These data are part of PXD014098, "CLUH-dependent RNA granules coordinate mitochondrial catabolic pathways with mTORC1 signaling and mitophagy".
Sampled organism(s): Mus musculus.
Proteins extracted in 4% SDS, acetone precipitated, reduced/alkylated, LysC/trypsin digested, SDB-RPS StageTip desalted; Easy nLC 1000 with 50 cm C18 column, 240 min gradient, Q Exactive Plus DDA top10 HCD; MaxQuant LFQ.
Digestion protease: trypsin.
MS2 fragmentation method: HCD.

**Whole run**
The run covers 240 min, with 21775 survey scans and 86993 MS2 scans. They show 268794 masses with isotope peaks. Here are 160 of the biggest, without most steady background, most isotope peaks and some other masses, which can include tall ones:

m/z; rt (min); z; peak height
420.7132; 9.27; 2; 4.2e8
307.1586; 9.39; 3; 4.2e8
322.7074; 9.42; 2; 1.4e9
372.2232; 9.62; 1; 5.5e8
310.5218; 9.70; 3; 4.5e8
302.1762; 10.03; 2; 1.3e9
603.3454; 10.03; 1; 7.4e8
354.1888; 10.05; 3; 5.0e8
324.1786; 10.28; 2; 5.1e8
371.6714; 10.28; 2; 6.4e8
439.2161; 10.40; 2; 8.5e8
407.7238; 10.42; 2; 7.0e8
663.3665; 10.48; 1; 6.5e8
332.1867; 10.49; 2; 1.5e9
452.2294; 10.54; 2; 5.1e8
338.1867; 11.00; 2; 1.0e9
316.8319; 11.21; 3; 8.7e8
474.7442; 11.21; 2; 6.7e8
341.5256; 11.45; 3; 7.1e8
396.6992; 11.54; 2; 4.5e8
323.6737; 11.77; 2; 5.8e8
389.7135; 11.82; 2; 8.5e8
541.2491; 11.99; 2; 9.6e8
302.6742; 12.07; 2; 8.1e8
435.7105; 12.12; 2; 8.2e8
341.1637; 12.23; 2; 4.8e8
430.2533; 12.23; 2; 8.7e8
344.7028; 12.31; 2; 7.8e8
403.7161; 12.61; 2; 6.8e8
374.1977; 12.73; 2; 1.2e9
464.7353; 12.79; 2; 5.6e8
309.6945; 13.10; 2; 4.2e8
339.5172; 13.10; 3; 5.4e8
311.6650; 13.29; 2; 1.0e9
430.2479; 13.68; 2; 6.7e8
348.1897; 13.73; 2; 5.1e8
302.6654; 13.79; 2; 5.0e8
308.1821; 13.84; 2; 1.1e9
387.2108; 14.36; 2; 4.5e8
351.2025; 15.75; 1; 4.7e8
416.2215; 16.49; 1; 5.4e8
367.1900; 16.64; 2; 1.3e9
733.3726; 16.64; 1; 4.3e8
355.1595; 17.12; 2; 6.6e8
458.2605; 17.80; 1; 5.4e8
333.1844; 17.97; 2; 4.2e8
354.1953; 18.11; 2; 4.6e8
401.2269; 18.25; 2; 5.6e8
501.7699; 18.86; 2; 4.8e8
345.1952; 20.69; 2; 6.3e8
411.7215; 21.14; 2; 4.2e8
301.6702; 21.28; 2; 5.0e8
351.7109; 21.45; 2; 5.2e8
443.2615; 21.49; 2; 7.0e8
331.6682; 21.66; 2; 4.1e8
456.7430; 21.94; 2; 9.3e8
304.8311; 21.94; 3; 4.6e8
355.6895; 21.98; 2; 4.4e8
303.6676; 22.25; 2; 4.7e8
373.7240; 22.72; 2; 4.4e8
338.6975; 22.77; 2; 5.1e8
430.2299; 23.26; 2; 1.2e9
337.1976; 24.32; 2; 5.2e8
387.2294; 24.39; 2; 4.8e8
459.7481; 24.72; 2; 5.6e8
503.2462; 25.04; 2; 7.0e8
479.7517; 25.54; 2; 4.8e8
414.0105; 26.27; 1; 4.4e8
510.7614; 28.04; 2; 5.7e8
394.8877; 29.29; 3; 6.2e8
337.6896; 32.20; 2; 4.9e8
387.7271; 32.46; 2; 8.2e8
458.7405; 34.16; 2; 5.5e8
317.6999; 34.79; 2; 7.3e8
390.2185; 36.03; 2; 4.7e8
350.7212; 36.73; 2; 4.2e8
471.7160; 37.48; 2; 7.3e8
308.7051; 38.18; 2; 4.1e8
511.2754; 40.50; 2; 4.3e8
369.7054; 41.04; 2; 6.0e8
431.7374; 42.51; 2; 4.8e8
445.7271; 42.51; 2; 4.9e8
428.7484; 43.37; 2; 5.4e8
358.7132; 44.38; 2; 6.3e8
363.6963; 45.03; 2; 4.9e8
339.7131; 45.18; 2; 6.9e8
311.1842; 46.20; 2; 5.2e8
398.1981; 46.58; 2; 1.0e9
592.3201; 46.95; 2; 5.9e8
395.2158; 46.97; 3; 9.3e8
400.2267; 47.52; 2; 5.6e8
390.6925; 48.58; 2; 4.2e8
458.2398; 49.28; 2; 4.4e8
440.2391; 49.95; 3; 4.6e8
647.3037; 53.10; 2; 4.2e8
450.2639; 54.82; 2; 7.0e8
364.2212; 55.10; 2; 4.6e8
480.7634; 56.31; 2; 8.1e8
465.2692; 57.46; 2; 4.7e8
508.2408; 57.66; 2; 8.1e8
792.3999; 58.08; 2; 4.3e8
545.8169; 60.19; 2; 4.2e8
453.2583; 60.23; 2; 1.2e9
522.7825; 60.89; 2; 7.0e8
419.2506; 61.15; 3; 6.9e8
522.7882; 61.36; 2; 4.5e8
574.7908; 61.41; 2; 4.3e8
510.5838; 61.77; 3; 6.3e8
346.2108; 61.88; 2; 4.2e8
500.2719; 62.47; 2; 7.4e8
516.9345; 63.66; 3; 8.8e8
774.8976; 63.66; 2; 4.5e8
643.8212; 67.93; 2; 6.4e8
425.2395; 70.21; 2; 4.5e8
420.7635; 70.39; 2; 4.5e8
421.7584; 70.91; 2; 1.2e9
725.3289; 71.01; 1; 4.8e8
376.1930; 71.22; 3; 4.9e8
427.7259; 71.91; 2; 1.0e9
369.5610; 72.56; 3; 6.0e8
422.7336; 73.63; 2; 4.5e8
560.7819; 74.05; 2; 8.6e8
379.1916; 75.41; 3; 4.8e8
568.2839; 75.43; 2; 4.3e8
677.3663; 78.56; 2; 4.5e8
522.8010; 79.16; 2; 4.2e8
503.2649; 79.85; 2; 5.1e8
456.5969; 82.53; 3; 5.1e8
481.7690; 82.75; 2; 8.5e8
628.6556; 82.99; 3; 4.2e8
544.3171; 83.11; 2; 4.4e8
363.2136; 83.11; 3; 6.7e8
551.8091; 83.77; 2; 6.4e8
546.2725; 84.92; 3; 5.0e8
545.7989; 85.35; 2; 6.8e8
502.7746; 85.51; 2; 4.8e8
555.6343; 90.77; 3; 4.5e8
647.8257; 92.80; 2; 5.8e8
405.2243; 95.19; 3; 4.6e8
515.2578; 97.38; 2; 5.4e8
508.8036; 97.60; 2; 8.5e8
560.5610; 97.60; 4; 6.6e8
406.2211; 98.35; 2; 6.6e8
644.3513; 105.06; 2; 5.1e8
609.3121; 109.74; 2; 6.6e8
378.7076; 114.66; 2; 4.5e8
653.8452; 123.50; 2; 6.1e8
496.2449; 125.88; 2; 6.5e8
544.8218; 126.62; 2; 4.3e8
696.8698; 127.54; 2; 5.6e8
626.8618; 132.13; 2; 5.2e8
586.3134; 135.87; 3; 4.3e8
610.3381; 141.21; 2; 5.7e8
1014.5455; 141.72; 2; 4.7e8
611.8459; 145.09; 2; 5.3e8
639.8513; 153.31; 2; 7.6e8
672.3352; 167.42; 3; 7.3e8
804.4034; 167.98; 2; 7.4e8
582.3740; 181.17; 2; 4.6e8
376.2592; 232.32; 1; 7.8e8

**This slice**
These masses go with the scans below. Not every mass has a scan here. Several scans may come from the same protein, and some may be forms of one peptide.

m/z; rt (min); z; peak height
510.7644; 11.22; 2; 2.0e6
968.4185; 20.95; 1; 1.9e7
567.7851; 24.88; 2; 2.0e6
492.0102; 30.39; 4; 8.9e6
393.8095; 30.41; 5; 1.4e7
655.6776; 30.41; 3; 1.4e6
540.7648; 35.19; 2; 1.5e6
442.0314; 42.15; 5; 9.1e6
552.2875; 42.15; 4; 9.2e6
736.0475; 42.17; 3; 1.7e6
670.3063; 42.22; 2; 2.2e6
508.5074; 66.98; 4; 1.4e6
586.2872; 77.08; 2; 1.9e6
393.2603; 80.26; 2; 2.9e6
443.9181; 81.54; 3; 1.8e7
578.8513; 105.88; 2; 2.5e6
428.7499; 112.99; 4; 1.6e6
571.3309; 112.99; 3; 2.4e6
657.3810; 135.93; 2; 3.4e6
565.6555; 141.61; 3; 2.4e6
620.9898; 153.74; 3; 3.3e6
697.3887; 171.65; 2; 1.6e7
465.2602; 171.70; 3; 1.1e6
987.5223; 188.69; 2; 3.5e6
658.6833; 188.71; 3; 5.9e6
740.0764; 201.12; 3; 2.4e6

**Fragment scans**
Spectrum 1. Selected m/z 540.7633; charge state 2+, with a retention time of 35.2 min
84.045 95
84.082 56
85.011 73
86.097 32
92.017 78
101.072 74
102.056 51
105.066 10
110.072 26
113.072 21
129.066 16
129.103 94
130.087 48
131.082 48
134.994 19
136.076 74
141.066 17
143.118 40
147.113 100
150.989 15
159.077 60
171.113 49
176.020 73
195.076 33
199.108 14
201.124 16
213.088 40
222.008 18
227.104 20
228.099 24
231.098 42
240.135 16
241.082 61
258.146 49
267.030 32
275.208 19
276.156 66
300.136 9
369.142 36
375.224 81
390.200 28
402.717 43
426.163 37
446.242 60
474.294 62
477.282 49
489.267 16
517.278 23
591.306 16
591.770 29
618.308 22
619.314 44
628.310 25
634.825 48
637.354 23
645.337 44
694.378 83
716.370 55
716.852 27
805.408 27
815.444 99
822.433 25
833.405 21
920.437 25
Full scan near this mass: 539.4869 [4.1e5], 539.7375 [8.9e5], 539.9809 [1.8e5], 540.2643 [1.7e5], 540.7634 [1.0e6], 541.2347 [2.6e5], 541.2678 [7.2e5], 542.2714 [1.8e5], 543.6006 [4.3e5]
First choice: EEQGYVVEK, 99%
Source protein: GRIP and coiled-coil domain-containing protein 2 (Gcc2, Q8CHG3)
Labelled peaks:
84.045: Imm-E-H2O
84.082: Imm-K-NH3
101.072: Imm-Q
102.056: a1+
129.103: y1-H2O+
130.087: y1-NH3+
136.076: Imm-Y
147.113: y1+
231.098: a2+
241.082: b2-H2O+
258.146: y2-H2O+
276.156: y2+
369.142: b3-H2O+
375.224: y3+
402.717: y7-H2O++
426.163: b4-H2O+
474.294: y4+
637.354: y5+
694.378: y6+
805.408: y7-NH3+
822.433: y7+

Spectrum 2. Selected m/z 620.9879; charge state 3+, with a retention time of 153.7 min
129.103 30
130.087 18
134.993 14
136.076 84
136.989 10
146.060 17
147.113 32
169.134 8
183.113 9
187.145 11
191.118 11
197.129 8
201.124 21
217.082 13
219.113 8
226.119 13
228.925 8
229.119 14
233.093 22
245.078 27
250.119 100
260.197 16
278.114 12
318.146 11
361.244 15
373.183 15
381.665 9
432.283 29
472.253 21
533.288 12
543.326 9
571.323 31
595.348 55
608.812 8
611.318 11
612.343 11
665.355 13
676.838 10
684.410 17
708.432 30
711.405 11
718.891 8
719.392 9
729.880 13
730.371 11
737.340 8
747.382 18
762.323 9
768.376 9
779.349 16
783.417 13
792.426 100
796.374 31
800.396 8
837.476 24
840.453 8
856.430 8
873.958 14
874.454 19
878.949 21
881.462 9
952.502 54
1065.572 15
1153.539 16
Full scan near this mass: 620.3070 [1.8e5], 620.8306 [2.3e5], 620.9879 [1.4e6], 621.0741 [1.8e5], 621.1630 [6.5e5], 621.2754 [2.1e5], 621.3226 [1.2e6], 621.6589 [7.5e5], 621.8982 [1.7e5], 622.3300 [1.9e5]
First choice: NYFRSQIDELYATIK, 99%
Source protein: Long-chain-fatty-acid--CoA ligase 1 (Acsl1, P41216)
Labelled peaks:
129.103: y1-H2O+
130.087: y1-NH3+
136.076: Imm-Y
147.113: y1+
201.124: internal ID-CO
217.082: internal DE-CO
229.119: internal ID
245.078: internal DE
250.119: a2+
260.197: y2+
278.114: b2+
361.244: y3+
432.283: y4+
533.288: y9++
595.348: y5+
708.432: y6+
718.891: y12++
719.392: y12++ M+1
768.376: a6+
779.349: b6-NH3+
783.417: y13-H2O++
792.426: y13++
796.374: b6+
837.476: y7+
873.958: y14++
874.454: y14++ M+1
952.502: y8+
1065.572: y9+
1153.539: b9+

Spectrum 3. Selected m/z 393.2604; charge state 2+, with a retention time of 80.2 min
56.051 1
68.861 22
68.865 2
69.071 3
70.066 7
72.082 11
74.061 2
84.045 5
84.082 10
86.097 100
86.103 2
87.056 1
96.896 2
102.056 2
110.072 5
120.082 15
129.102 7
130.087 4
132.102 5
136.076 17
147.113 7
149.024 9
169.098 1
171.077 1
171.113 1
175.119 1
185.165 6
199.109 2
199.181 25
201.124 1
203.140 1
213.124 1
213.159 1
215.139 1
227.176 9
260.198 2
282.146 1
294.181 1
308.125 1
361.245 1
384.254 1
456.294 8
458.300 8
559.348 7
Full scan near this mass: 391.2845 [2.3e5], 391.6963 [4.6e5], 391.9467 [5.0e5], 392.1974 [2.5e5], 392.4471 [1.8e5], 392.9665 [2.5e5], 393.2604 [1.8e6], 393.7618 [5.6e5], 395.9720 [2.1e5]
First choice: LLTPTLK, 85% / ILTPTLK, 15%
These differ only by I and L, which have the same mass.
Source protein: Long-chain-fatty-acid--CoA ligase 1 (Acsl1, P41216) (or a close relative)
Labelled peaks for the leading candidate:
70.066: Imm-P
74.061: Imm-T
84.082: Imm-K-NH3
86.097: Imm-L/I
129.102: y1-H2O+
130.087: y1-NH3+
147.113: y1+
171.113: internal TP-CO
199.109: internal TP
199.181: a2+
215.139: internal LT
227.176: b2+
260.198: y2+
361.245: y3+
384.254: precursor-H2O++
458.300: y4+
559.348: y5+

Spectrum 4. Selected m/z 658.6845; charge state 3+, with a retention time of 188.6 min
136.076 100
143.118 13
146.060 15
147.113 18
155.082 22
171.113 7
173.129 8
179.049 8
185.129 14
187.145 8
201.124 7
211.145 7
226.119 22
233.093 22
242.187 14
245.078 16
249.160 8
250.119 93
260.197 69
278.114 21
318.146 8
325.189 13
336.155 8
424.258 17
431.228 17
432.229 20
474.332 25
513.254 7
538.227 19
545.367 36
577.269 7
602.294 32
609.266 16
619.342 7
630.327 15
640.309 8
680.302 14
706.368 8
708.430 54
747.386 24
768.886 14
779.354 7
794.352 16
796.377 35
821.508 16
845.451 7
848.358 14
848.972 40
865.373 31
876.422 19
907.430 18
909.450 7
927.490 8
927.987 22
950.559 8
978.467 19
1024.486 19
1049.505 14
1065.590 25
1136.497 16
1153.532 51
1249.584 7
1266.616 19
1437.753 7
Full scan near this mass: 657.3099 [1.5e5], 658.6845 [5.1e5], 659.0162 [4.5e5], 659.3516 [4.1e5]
Against scan 2, the neutral mass is about 113.09 Da heavier. Shared peaks include that scan's b2+, b6+ and b9+. Moved by the same mass: scan 2's y1+ to 260.197 (y2+ here), y3+ to 474.332 (y4+ here), y4+ to 545.367 (y5+ here), y5+ to 708.430 (y6+ here), y6+ to 821.508 (y7+ here).
First choice: NYFRSQIDELYATIKI, 99%
Source protein: Long-chain-fatty-acid--CoA ligase 1 (Acsl1, P41216)
Labelled peaks:
136.076: Imm-Y
187.145: y3++
242.187: y2-H2O+
245.078: internal DE
250.119: a2+
260.197: y2+
278.114: b2+
318.146: internal YAT-H2O
336.155: internal YAT
474.332: y4+
545.367: y5+
577.269: b9++
708.430: y6+
779.354: b6-NH3+
796.377: b6+
821.508: y7+
848.972: y14++
950.559: y8+
1024.486: b8+
1065.590: y9+
1136.497: b9-NH3+
1153.532: b9+
1249.584: b10-NH3+
1266.616: b10+

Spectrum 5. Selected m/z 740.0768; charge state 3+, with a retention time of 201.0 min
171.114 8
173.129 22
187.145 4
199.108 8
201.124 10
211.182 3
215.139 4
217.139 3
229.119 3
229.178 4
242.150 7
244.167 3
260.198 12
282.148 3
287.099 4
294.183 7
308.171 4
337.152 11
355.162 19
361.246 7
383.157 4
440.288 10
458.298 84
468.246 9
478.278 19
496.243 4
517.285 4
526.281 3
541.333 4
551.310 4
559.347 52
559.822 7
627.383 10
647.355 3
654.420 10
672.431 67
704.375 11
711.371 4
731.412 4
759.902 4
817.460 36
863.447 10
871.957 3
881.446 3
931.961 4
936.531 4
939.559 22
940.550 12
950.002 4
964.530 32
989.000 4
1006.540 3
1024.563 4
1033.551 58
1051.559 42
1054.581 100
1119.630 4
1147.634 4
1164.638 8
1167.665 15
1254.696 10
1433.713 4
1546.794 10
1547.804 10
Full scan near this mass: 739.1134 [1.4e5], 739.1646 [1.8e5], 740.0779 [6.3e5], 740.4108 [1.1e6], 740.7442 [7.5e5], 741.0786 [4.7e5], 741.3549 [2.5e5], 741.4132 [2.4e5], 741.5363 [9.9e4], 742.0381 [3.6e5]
Relative to scan 3, this peptide measures about 1432.70 Da heavier. Shared peaks include scan 3's y2+, y3+, y4+ and y5+.
First choice: GIAVHPELFSIDN[Ammonia-loss]GLLTPTLK, 70%
Source protein: Long-chain-fatty-acid--CoA ligase 1 (Acsl1, P41216), if the peptide is right
Labelled peaks:
171.114: b2+
173.129: internal SI-CO
187.145: internal LT-CO
199.108: internal TP
201.124: internal SI
215.139: internal LT
229.119: internal ID
242.150: b3+
260.198: y2+
308.171: internal AVH
361.246: y3+
383.157: internal IDN[Ammonia-loss]G
440.288: y4-H2O+
458.298: y4+
478.278: b5+
526.281: b10++
541.333: y5-H2O+
559.347: y5+
654.420: y6-H2O+
672.431: y6+
704.375: b7+
817.460: b8+
871.957: b17-H2O++
936.531: a9+
939.559: y9+
964.530: b9+
1024.563: y19++
1033.551: b10-H2O+
1051.559: b10+
1054.581: y10+
1164.638: b11+
1167.665: y11+
1254.696: y12+
1433.713: b14+
1546.794: b15+
1547.804: b15+ M+1

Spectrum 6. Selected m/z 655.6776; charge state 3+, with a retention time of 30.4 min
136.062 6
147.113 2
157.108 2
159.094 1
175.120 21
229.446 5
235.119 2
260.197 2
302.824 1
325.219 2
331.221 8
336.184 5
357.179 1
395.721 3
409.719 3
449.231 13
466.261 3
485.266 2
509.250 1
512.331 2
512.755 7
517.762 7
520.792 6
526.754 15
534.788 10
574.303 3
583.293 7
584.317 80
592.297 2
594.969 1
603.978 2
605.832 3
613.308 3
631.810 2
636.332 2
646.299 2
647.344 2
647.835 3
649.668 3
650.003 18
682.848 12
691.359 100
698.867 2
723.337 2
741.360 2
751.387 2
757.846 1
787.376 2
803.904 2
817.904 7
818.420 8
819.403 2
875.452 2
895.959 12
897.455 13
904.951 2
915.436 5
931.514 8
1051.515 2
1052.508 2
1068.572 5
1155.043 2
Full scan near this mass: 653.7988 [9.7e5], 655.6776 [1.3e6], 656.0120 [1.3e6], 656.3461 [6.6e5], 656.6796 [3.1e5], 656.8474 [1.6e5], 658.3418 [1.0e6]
First choice: LARQDPHLHPENPERR, 90%
Source protein: Large ribosomal subunit protein bL28m (Mrpl28, Q9D1B9)
Labelled peaks:
157.108: y1-H2O+
175.120: y1+
235.119: internal PH
331.221: y2+
336.184: y5++
409.719: b7++
449.231: y7++
466.261: b8++
485.266: internal PHLH
509.250: y8-NH3++
517.762: y8++
534.788: b9++
574.303: y9++
584.317: b5+
647.835: b11++
649.668: precursor-H2O+++
650.003: precursor-NH3+++
682.848: y11-NH3++
691.359: y11++
803.904: y13-H2O++
817.904: b14++
895.959: b15++
897.455: y7+
931.514: b8+
1068.572: b9+

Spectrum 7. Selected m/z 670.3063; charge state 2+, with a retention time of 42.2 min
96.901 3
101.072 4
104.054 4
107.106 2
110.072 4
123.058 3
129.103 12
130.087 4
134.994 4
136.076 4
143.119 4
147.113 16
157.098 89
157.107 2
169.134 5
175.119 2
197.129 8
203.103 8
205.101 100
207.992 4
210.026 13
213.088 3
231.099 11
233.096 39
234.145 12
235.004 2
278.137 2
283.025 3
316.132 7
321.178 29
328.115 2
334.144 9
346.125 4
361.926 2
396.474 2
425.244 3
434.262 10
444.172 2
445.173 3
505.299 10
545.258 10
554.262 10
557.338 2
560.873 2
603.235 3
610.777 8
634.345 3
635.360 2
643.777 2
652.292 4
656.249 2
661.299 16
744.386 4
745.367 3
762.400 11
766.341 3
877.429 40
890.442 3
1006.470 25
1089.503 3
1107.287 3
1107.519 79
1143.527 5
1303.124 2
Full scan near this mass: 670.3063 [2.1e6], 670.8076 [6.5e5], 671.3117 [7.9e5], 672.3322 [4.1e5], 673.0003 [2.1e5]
First choice: TMTEDQEALSSK, 99%
Source protein: GRIP and coiled-coil domain-containing protein 2 (Gcc2, Q8CHG3)
Labelled peaks:
101.072: Imm-Q
104.054: Imm-M
129.103: y1-H2O+
130.087: y1-NH3+
147.113: y1+
203.103: internal TE-CO
205.101: a2+
213.088: internal TE-H2O
231.099: internal TE
233.096: b2+
234.145: y2+
316.132: b3-H2O+
321.178: y3+
328.115: internal TED-H2O
334.144: b3+
346.125: internal TED
434.262: y4+
444.172: internal DQEA
445.173: b4-H2O+
505.299: y5+
545.258: y10-H2O++
554.262: y10++
610.777: y11-H2O++
634.345: y6+
661.299: precursor-H2O++
744.386: y7-H2O+
762.400: y7+
877.429: y8+
1006.470: y9+
1089.503: y10-H2O+
1107.519: y10+

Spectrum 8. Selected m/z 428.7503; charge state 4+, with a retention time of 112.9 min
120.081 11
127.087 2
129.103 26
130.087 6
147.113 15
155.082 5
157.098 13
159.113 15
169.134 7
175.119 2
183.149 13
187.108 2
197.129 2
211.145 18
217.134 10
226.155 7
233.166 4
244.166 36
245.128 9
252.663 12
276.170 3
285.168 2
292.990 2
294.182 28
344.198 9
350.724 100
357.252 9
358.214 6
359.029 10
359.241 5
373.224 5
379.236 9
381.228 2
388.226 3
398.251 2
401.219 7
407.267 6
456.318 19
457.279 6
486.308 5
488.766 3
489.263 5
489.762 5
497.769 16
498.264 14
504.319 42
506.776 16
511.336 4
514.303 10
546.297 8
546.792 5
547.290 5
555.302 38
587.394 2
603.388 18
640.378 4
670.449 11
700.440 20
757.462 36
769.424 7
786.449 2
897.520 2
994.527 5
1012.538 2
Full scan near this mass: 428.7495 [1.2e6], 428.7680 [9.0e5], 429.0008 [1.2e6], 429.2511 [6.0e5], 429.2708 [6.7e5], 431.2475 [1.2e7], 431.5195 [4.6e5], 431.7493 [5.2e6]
First choice: QRLLEEKDPVPLFK, 99%
Source protein: Large ribosomal subunit protein bL28m (Mrpl28, Q9D1B9)
Labelled peaks:
120.081: Imm-F
129.103: y1-H2O+
130.087: y1-NH3+
147.113: y1+
169.134: internal PV-CO
183.149: internal PL-CO
197.129: internal PV
211.145: internal PL
252.663: y4++
276.170: y2-H2O+
285.168: b2+
294.182: y2+
350.724: y6++
358.214: internal PLF
381.228: b3-NH3+
398.251: b3+
401.219: y10+++
407.267: y3+
457.279: internal VPLF
486.308: y4-H2O+
497.769: b8-H2O++
498.264: b8-NH3++
504.319: y4+
506.776: b8++
511.336: b4+
546.297: b9-H2O++
546.792: b9-NH3++
547.290: b9-NH3++ M+1
555.302: b9++
603.388: y5+
640.378: b5+
700.440: y6+
769.424: b6+
897.520: b7+
994.527: b8-H2O+
1012.538: b8+

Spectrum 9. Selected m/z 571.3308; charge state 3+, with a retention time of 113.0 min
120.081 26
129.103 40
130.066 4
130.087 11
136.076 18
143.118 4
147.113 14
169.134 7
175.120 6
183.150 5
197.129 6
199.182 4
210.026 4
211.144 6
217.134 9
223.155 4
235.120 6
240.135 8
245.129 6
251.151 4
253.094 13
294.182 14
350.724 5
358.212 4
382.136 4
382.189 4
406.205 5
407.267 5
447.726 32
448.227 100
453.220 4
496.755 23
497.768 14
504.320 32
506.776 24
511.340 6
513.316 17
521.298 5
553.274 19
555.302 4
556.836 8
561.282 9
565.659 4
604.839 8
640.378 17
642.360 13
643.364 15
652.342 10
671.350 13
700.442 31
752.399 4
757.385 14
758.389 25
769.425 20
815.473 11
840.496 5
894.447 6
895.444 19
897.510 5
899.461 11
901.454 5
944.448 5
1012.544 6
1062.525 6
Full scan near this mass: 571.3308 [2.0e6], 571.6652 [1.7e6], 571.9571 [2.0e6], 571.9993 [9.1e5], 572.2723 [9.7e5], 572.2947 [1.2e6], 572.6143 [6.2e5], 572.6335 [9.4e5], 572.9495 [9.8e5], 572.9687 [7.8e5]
The same neutral mass as scan 8, in a different charge state and at about the same time. The peaks in common include scan 8's b8++, b9++, y1+, y2+, y3+, y4+, y6+ and y6++.
First choice: QRLLEEKDPVPLFK, 99%
Source protein: Large ribosomal subunit protein bL28m (Mrpl28, Q9D1B9)
Labelled peaks:
120.081: Imm-F
129.103: y1-H2O+
130.087: y1-NH3+
147.113: y1+
294.182: y2+
350.724: y6++
358.212: internal PLF
407.267: y3+
497.768: b8-H2O++
504.320: y4+
506.776: b8++
511.340: b4+
555.302: b9++
565.659: precursor-NH3+++
604.839: b10++
640.378: b5+
700.442: y6+
752.399: b6-NH3+
769.425: b6+
815.473: y7+
897.510: b7+
1012.544: b8+

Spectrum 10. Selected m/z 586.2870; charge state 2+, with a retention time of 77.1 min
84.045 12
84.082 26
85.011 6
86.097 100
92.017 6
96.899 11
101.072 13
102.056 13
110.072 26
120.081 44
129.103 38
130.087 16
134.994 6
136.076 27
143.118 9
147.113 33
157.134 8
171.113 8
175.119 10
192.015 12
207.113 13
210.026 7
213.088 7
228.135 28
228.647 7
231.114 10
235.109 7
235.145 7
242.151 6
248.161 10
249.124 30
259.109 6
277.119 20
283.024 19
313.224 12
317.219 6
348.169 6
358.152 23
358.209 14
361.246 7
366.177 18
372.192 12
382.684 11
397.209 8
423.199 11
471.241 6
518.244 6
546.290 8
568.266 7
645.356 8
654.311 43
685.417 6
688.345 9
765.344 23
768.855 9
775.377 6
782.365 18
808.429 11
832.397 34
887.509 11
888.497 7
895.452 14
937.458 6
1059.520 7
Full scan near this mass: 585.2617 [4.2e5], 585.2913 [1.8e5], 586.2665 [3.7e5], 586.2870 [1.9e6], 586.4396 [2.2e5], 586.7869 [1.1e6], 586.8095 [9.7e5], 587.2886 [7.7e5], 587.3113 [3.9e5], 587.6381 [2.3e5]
First choice: EFLQGAESYK, 99%
Source protein: GRIP and coiled-coil domain-containing protein 2 (Gcc2, Q8CHG3)
Labelled peaks:
84.045: Imm-E-H2O
84.082: Imm-K-NH3
86.097: Imm-L/I
101.072: Imm-Q
102.056: a1+
120.081: Imm-F
129.103: y1-H2O+
130.087: y1-NH3+
136.076: Imm-Y
147.113: y1+
242.151: internal LQ
249.124: a2+
259.109: b2-H2O+
277.119: b2+
372.192: b3-H2O+
382.684: y7-H2O++
397.209: y3+
654.311: y6+
765.344: y7-NH3+
782.365: y7+
895.452: y8+

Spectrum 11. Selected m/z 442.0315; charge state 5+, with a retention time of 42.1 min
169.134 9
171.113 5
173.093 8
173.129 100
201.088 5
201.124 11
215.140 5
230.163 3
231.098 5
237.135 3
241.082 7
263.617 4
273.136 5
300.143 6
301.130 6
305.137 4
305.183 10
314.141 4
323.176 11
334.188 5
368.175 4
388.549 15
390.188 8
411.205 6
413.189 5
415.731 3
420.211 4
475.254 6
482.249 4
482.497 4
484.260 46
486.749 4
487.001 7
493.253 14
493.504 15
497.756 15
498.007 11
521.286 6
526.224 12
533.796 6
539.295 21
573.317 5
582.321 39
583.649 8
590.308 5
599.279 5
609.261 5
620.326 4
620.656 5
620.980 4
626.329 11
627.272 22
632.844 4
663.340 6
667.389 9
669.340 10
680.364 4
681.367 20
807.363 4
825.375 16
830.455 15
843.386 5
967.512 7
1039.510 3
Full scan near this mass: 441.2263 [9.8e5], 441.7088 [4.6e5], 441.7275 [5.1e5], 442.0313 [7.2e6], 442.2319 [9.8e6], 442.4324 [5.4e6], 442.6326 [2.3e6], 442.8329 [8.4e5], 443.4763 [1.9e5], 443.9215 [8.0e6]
First choice: SLEEERTPTPVHYKPHGTK, 99%
Source protein: Large ribosomal subunit protein bL28m (Mrpl28, Q9D1B9)
Labelled peaks:
173.129: a2+
201.124: b2+
237.135: internal VH
273.136: internal HY-CO
301.130: internal HY
305.183: y3+
323.176: y8+++
334.188: internal PVH
388.549: y10+++
415.731: y7++
475.254: y8-H2O++
484.260: y8++
521.286: y5-H2O+
533.796: y9++
539.295: y5+
573.317: y10-H2O++
582.321: y10++
626.329: y16+++
632.844: y11++
667.389: y6+
669.340: y17+++
681.367: y12++
830.455: y7+
967.512: y8+

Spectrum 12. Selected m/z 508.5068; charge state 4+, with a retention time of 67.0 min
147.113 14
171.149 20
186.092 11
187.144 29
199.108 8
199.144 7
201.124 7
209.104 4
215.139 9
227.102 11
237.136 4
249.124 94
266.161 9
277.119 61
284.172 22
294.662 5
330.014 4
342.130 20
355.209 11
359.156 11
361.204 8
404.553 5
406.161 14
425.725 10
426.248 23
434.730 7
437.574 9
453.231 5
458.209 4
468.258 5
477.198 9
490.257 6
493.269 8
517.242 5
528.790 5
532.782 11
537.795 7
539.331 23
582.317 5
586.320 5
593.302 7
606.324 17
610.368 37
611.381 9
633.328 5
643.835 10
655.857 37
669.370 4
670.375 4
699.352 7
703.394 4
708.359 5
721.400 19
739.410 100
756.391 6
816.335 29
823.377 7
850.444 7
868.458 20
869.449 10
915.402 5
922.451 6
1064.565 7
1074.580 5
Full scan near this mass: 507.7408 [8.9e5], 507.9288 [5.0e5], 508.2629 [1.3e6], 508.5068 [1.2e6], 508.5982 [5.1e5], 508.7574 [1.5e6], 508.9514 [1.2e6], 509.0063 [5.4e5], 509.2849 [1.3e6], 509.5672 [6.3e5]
First choice: MKQEVEDSVTKLEETHK, 99%
Source protein: GRIP and coiled-coil domain-containing protein 2 (Gcc2, Q8CHG3)
Labelled peaks:
147.113: y1+
186.092: b3-NH3++
249.124: y4-NH3++
266.161: y2-H2O+
284.172: y2+
493.269: y8++
517.242: b4+
586.320: y10++
643.835: y11++
699.352: y12-H2O++
708.359: y12++
756.391: y6+

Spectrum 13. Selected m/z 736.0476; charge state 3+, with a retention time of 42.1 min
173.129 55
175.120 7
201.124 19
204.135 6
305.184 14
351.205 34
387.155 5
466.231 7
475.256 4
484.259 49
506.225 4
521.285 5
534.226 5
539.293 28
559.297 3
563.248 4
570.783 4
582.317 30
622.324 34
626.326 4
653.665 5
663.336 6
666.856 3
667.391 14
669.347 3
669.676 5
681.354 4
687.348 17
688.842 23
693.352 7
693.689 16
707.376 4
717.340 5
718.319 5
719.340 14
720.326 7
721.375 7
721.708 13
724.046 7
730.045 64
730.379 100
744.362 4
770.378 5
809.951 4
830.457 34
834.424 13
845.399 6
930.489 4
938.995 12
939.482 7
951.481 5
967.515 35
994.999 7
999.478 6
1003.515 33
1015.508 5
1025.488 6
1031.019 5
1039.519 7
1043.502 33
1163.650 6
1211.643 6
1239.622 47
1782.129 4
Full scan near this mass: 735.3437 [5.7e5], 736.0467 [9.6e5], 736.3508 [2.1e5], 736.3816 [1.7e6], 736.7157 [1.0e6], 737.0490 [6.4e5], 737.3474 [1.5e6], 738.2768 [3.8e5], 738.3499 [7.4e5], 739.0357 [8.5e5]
The same neutral mass as scan 11, in a different charge state and at about the same time. Recurring here: scan 11's y5+, y6+, y7+, y8+, y8++, y10++, y16+++ and y17+++.
First choice: SLEEERTPTPVHYKPHGTK, 99%
Source protein: Large ribosomal subunit protein bL28m (Mrpl28, Q9D1B9)
Labelled peaks:
173.129: a2+
201.124: b2+
305.184: y3+
475.256: y8-H2O++
484.259: y8++
521.285: y5-H2O+
539.293: y5+
570.783: b10++
582.317: y10++
626.326: y16+++
667.391: y6+
669.347: y17+++
669.676: y17+++ M+1
688.842: b12++
730.045: precursor-H2O+++
730.379: precursor-NH3+++
744.362: b6+
770.378: b13++
809.951: y14++
830.457: y7+
834.424: b14++
845.399: b7+
930.489: y16-NH3++
938.995: y16++
951.481: b16++
967.515: y8+
994.999: y17-NH3++
1003.515: y17++
1015.508: a9+
1025.488: b9-H2O+
1043.502: b9+
1163.650: y10+
1239.622: b11+

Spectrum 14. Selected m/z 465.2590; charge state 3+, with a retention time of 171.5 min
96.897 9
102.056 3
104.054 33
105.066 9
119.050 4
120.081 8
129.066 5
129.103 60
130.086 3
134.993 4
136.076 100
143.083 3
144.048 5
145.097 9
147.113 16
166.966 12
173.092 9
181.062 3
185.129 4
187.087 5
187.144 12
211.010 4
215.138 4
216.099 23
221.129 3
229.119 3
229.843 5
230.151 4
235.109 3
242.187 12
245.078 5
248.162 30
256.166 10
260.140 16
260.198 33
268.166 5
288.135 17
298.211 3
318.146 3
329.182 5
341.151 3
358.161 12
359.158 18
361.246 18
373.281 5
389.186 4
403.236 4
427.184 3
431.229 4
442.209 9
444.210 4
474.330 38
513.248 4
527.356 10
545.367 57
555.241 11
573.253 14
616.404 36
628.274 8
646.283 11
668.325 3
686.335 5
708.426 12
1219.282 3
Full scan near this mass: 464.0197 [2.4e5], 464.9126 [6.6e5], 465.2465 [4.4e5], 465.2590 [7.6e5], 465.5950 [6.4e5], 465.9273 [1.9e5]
Relative to scan 4, the neutral mass is about 580.28 Da lighter. Shared peaks include scan 4's y2+, y3++, y4+, y5+ and y6+. Shifted by that mass: scan 4's b6+ to 216.099 (b2+ here), b8+ to 444.210 (b4+ here), b9+ to 573.253 (b5+ here), b10+ to 686.335 (b6+ here).
First choice: SQIDELYATIKI, 99%
Source protein: Long-chain-fatty-acid--CoA ligase 1 (Acsl1, P41216)
Labelled peaks:
102.056: Imm-E
136.076: Imm-Y
145.097: internal AT-CO
173.092: internal AT
187.144: y3++
215.138: internal TI
216.099: b2+
229.119: internal ID
235.109: internal YA
242.187: y2-H2O+
245.078: internal DE
260.198: y2+
329.182: b3+
358.161: internal IDE
373.281: y3+
427.184: b4-NH3+
444.210: b4+
474.330: y4+
527.356: y5-H2O+
545.367: y5+
555.241: b5-H2O+
573.253: b5+
668.325: b6-H2O+
686.335: b6+
708.426: y6+
Probable second peptide in the scan: TWTAADMAALITK (3+), giving y1+ 147.113, y2+ 248.162, b2+ 288.135, y3+ 361.246, b3+ 389.186, y6+ 616.404, b6+ 646.283

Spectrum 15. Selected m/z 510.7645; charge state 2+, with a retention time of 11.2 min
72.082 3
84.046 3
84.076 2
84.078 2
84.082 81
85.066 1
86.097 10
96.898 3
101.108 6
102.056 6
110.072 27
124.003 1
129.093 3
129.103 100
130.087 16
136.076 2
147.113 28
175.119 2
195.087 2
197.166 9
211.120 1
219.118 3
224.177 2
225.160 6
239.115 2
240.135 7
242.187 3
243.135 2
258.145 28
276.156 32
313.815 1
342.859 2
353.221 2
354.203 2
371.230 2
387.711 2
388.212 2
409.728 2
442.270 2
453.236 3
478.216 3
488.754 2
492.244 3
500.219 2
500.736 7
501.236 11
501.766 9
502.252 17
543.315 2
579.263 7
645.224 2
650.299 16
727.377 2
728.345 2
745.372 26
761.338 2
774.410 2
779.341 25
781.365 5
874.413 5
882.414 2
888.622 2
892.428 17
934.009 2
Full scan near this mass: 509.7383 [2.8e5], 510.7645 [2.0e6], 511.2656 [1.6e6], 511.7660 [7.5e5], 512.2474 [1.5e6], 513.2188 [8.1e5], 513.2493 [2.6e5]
First choice: KLEATSDEK, 99%
Source protein: GRIP and coiled-coil domain-containing protein 2 (Gcc2, Q8CHG3)
Labelled peaks:
84.046: Imm-E-H2O
84.082: Imm-K-NH3
86.097: Imm-L/I
101.108: a1+
102.056: Imm-E
129.103: y1-H2O+
130.087: y1-NH3+
147.113: y1+
224.177: b2-H2O+
225.160: b2-NH3+
242.187: b2+
243.135: internal LE
258.145: y2-H2O+
276.156: y2+
353.221: b3-H2O+
354.203: b3-NH3+
371.230: b3+
442.270: b4+
478.216: y4+
502.252: precursor-NH3++
543.315: b5+
579.263: y5+
650.299: y6+
728.345: b7-NH3+
745.372: b7+
761.338: y7-H2O+
779.341: y7+
874.413: b8+
892.428: y8+

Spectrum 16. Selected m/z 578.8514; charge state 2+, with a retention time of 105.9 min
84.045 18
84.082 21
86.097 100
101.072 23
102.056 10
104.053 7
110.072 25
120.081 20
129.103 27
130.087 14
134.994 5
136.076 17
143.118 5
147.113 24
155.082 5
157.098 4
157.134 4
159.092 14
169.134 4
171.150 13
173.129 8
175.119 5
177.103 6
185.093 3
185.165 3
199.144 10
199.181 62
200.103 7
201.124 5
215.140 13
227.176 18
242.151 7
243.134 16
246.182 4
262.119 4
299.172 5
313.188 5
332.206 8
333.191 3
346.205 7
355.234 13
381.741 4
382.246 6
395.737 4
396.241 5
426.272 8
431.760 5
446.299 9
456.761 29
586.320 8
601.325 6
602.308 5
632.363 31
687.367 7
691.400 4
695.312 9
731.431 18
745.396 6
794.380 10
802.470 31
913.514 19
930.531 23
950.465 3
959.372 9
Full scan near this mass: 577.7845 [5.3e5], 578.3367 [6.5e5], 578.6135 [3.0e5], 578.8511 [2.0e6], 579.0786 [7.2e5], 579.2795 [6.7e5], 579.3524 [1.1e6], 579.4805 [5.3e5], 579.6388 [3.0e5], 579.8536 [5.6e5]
First choice: LIQAVGESLVK, 99%
Source protein: GRIP and coiled-coil domain-containing protein 2 (Gcc2, Q8CHG3)
Labelled peaks:
84.045: Imm-E-H2O
84.082: Imm-K-NH3
86.097: Imm-L/I
101.072: Imm-Q
102.056: Imm-E
129.103: y1-H2O+
130.087: y1-NH3+
147.113: y1+
157.098: internal VG
173.129: internal SL-CO
199.181: a2+
200.103: internal QA
201.124: internal SL
227.176: b2+
242.151: internal IQ
246.182: y2+
299.172: internal QAV
313.188: internal IQA
355.234: b3+
426.272: b4+
446.299: y4+
456.761: y9-H2O++
632.363: y6+
731.431: y7+
802.470: y8+
930.531: y9+

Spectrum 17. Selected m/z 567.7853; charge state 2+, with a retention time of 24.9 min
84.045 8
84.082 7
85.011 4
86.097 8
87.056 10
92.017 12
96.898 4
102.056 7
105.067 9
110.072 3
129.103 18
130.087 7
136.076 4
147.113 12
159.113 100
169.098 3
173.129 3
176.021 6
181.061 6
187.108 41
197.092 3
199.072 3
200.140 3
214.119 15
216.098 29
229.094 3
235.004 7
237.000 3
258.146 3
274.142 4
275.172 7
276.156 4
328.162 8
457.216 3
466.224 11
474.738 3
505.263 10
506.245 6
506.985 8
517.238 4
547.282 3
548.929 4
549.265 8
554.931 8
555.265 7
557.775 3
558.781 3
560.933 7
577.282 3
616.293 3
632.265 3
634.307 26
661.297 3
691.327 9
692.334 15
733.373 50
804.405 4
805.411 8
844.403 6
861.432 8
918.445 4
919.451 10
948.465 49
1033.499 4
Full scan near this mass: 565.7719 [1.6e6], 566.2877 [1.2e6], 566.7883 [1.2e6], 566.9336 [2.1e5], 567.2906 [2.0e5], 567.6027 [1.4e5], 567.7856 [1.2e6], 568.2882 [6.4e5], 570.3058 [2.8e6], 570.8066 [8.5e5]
First choice: SVSQVETEGAK, 99%
Source protein: GRIP and coiled-coil domain-containing protein 2 (Gcc2, Q8CHG3)
Labelled peaks:
84.045: Imm-E-H2O
84.082: Imm-K-NH3
102.056: Imm-E
129.103: y1-H2O+
130.087: y1-NH3+
147.113: y1+
159.113: a2+
169.098: b2-H2O+
187.108: b2+
200.140: y2-H2O+
216.098: internal SQ
258.146: y3-NH3+
274.142: b3+
275.172: y3+
466.224: y9-NH3++
474.738: y9++
505.263: y5+
558.781: precursor-H2O++
616.293: y6-H2O+
634.307: y6+
733.373: y7+
844.403: y8-NH3+
861.432: y8+
948.465: y9+

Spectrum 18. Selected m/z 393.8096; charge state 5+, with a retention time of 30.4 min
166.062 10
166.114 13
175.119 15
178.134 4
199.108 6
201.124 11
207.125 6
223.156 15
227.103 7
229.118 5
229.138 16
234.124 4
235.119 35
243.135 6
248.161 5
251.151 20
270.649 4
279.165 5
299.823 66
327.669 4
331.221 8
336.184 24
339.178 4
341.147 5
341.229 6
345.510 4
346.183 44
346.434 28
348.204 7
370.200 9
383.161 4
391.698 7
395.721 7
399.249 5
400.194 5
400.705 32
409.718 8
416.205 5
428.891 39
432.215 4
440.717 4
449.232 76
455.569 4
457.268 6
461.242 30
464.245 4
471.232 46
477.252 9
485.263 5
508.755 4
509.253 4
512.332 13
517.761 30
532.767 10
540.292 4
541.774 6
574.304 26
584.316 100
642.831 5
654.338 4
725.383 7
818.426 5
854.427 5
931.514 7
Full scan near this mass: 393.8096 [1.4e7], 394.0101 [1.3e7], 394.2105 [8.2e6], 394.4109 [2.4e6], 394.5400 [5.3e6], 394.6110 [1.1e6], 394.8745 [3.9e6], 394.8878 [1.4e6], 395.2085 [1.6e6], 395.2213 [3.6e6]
Same neutral mass as scan 6, at another charge and at about the same time. Shared peaks include that scan's b7++, b8+, y1+, y2+, y5++, y7++, y8++ and y9++.
First choice: LARQDPHLHPENPERR, 99%
Source protein: Large ribosomal subunit protein bL28m (Mrpl28, Q9D1B9)
Labelled peaks:
166.114: y2++
175.119: y1+
199.108: internal PE-CO
207.125: internal PH-CO
223.156: internal HL-CO
227.103: internal PE
235.119: internal PH
251.151: internal HL
270.649: y4-NH3++
279.165: y4++
299.823: y7+++
327.669: y5-NH3++
331.221: y2+
336.184: y5++
341.147: internal QDP
341.229: b3+
345.510: y8+++
348.204: internal PHL
391.698: y6-H2O++
400.194: internal RQD
400.705: y6++
409.718: b7++
428.891: y10+++
440.717: y7-NH3++
449.232: y7++
461.242: y11+++
471.232: internal ARQD
485.263: internal PHLH
508.755: y8-H2O++
509.253: y8-NH3++
517.761: y8++
540.292: y4-NH3+
574.304: y9++
584.316: b5+
642.831: y10++
654.338: y5-NH3+
818.426: b7+
931.514: b8+

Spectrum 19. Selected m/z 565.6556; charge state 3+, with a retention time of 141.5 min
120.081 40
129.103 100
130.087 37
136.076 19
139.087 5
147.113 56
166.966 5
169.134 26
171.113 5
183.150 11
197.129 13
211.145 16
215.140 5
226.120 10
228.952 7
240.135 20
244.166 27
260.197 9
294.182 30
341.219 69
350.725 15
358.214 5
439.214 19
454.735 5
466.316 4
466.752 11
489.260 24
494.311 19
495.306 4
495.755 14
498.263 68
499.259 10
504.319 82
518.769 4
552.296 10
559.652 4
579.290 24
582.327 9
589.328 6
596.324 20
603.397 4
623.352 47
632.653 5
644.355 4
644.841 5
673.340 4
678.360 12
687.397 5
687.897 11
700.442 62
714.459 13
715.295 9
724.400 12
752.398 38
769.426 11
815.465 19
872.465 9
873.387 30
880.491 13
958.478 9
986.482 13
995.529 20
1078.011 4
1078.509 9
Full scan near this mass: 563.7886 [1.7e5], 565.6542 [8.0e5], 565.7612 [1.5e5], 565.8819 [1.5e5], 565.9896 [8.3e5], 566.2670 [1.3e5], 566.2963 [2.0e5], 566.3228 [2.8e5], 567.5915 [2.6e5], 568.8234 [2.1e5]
Relative to scan 9, this peptide measures about 17.03 Da lighter. Recurring here: that scan's y1+, y2+, y4+, y6+, y6++ and y7+. Moved by the same mass, divided by the ion's charge: scan 9's b4+ to 494.311, b5+ to 623.352, b6+ to 752.398, b7+ to 880.491, b8++ to 498.263.
First choice: [Gln->pyro-Glu]-QRLLEEKDPVPLFK, 99%
Source protein: Large ribosomal subunit protein bL28m (Mrpl28, Q9D1B9)
Labelled peaks:
120.081: Imm-F
129.103: y1-H2O+
130.087: y1-NH3+
147.113: y1+
169.134: internal PV-CO
183.150: internal PL-CO
197.129: internal PV
211.145: internal PL
294.182: y2+
350.725: y6++
358.214: internal PLF
466.316: a4+
489.260: b8-H2O++
494.311: b4+
498.263: b8++
504.319: y4+
559.652: precursor-H2O+++
596.324: b10++
623.352: b5+
700.442: y6+
724.400: a6+
752.398: b6+
815.465: y7+
880.491: b7+

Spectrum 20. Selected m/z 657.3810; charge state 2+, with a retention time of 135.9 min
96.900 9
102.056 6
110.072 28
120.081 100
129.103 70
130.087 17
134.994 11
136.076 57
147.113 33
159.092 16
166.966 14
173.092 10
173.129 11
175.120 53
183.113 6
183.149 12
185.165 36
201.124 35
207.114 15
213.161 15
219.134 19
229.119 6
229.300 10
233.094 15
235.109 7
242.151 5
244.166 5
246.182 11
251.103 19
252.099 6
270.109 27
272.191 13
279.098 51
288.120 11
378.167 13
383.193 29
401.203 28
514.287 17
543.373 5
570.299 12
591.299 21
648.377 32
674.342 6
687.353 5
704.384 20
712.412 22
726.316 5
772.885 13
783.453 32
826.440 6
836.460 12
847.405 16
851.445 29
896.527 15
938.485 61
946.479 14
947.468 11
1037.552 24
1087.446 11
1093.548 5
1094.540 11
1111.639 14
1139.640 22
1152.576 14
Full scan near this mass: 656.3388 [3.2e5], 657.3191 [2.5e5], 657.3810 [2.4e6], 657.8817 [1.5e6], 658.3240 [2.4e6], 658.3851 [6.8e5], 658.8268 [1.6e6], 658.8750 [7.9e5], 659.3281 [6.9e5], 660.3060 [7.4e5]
First choice: [Acetyl]-ASSLLAGERLVR, 80%
Source protein: Vacuolar ATPase assembly protein VMA12 (Vma12, Q5SYH2), if the peptide is right
Labelled peaks:
102.056: Imm-E
173.092: a2+
175.120: y1+
242.151: internal LAG
270.109: b3-H2O+
288.120: b3+
383.193: b4-H2O+
401.203: b4+
514.287: b5+
543.373: y4+
648.377: precursor-H2O++
712.412: y6-NH3+
783.453: y7-NH3+
896.527: y8-NH3+
1139.640: b11+
Probable second peptide in the scan: YDVSFITDEVK (2+), giving y1+ 147.113, y2+ 246.182, b2+ 279.098, b3+ 378.167, y5+ 591.299, y6+ 704.384, y8+ 938.485, y9+ 1037.552, y10+ 1152.576

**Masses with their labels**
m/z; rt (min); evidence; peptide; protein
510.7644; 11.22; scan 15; KLEATSDEK; Gcc2
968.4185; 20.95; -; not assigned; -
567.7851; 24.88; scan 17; SVSQVETEGAK; Gcc2
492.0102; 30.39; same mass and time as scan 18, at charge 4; LARQDPHLHPENPERR; Mrpl28
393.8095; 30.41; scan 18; LARQDPHLHPENPERR; Mrpl28
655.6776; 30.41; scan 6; LARQDPHLHPENPERR; Mrpl28
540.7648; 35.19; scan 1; EEQGYVVEK; Gcc2
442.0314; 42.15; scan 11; SLEEERTPTPVHYKPHGTK; Mrpl28
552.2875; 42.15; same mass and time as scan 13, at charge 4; SLEEERTPTPVHYKPHGTK; Mrpl28
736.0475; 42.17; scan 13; SLEEERTPTPVHYKPHGTK; Mrpl28
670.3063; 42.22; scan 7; TMTEDQEALSSK; Gcc2
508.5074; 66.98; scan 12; MKQEVEDSVTKLEETHK; Gcc2
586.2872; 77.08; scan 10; EFLQGAESYK; Gcc2
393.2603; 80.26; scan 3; LLTPTLK; Acsl1 (or a close relative)
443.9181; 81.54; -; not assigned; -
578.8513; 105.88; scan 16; LIQAVGESLVK; Gcc2
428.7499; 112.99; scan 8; QRLLEEKDPVPLFK; Mrpl28
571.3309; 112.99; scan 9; QRLLEEKDPVPLFK; Mrpl28
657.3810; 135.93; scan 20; [Acetyl]-ASSLLAGERLVR (uncertain); Vma12, if the peptide is right
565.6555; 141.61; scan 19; [Gln->pyro-Glu]-QRLLEEKDPVPLFK; Mrpl28
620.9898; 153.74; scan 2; NYFRSQIDELYATIK; Acsl1
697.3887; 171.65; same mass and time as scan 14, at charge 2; SQIDELYATIKI; Acsl1
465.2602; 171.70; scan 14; SQIDELYATIKI; Acsl1
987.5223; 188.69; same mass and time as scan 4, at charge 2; NYFRSQIDELYATIKI; Acsl1
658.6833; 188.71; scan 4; NYFRSQIDELYATIKI; Acsl1
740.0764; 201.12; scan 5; GIAVHPELFSIDN[Ammonia-loss]GLLTPTLK (uncertain); Acsl1, if the peptide is right

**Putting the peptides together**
- Scans 1, 7, 10, 12, 15, 16 and 17: 7 peptides of GRIP and coiled-coil domain-containing protein 2 (Gcc2, Q8CHG3). These scans cover residues 101-117, 203-211, 390-398, 667-678, 773-783, 1003-1012 and 1330-1340 of its 1680 residues.
- Scans 2, 3, 4 and 14: 4 peptides of Long-chain-fatty-acid--CoA ligase 1 (Acsl1, P41216). These scans cover residues 670-676 and 684-699 of its 699 residues. 1 of the peptides could also come from a close relative. Scan 5 may belong here too.
- Scans 6, 8, 9, 11, 13, 18 and 19: 3 peptides of Large ribosomal subunit protein bL28m (Mrpl28, Q9D1B9). These scans cover residues 31-49, 169-184 and 215-228 of its 257 residues.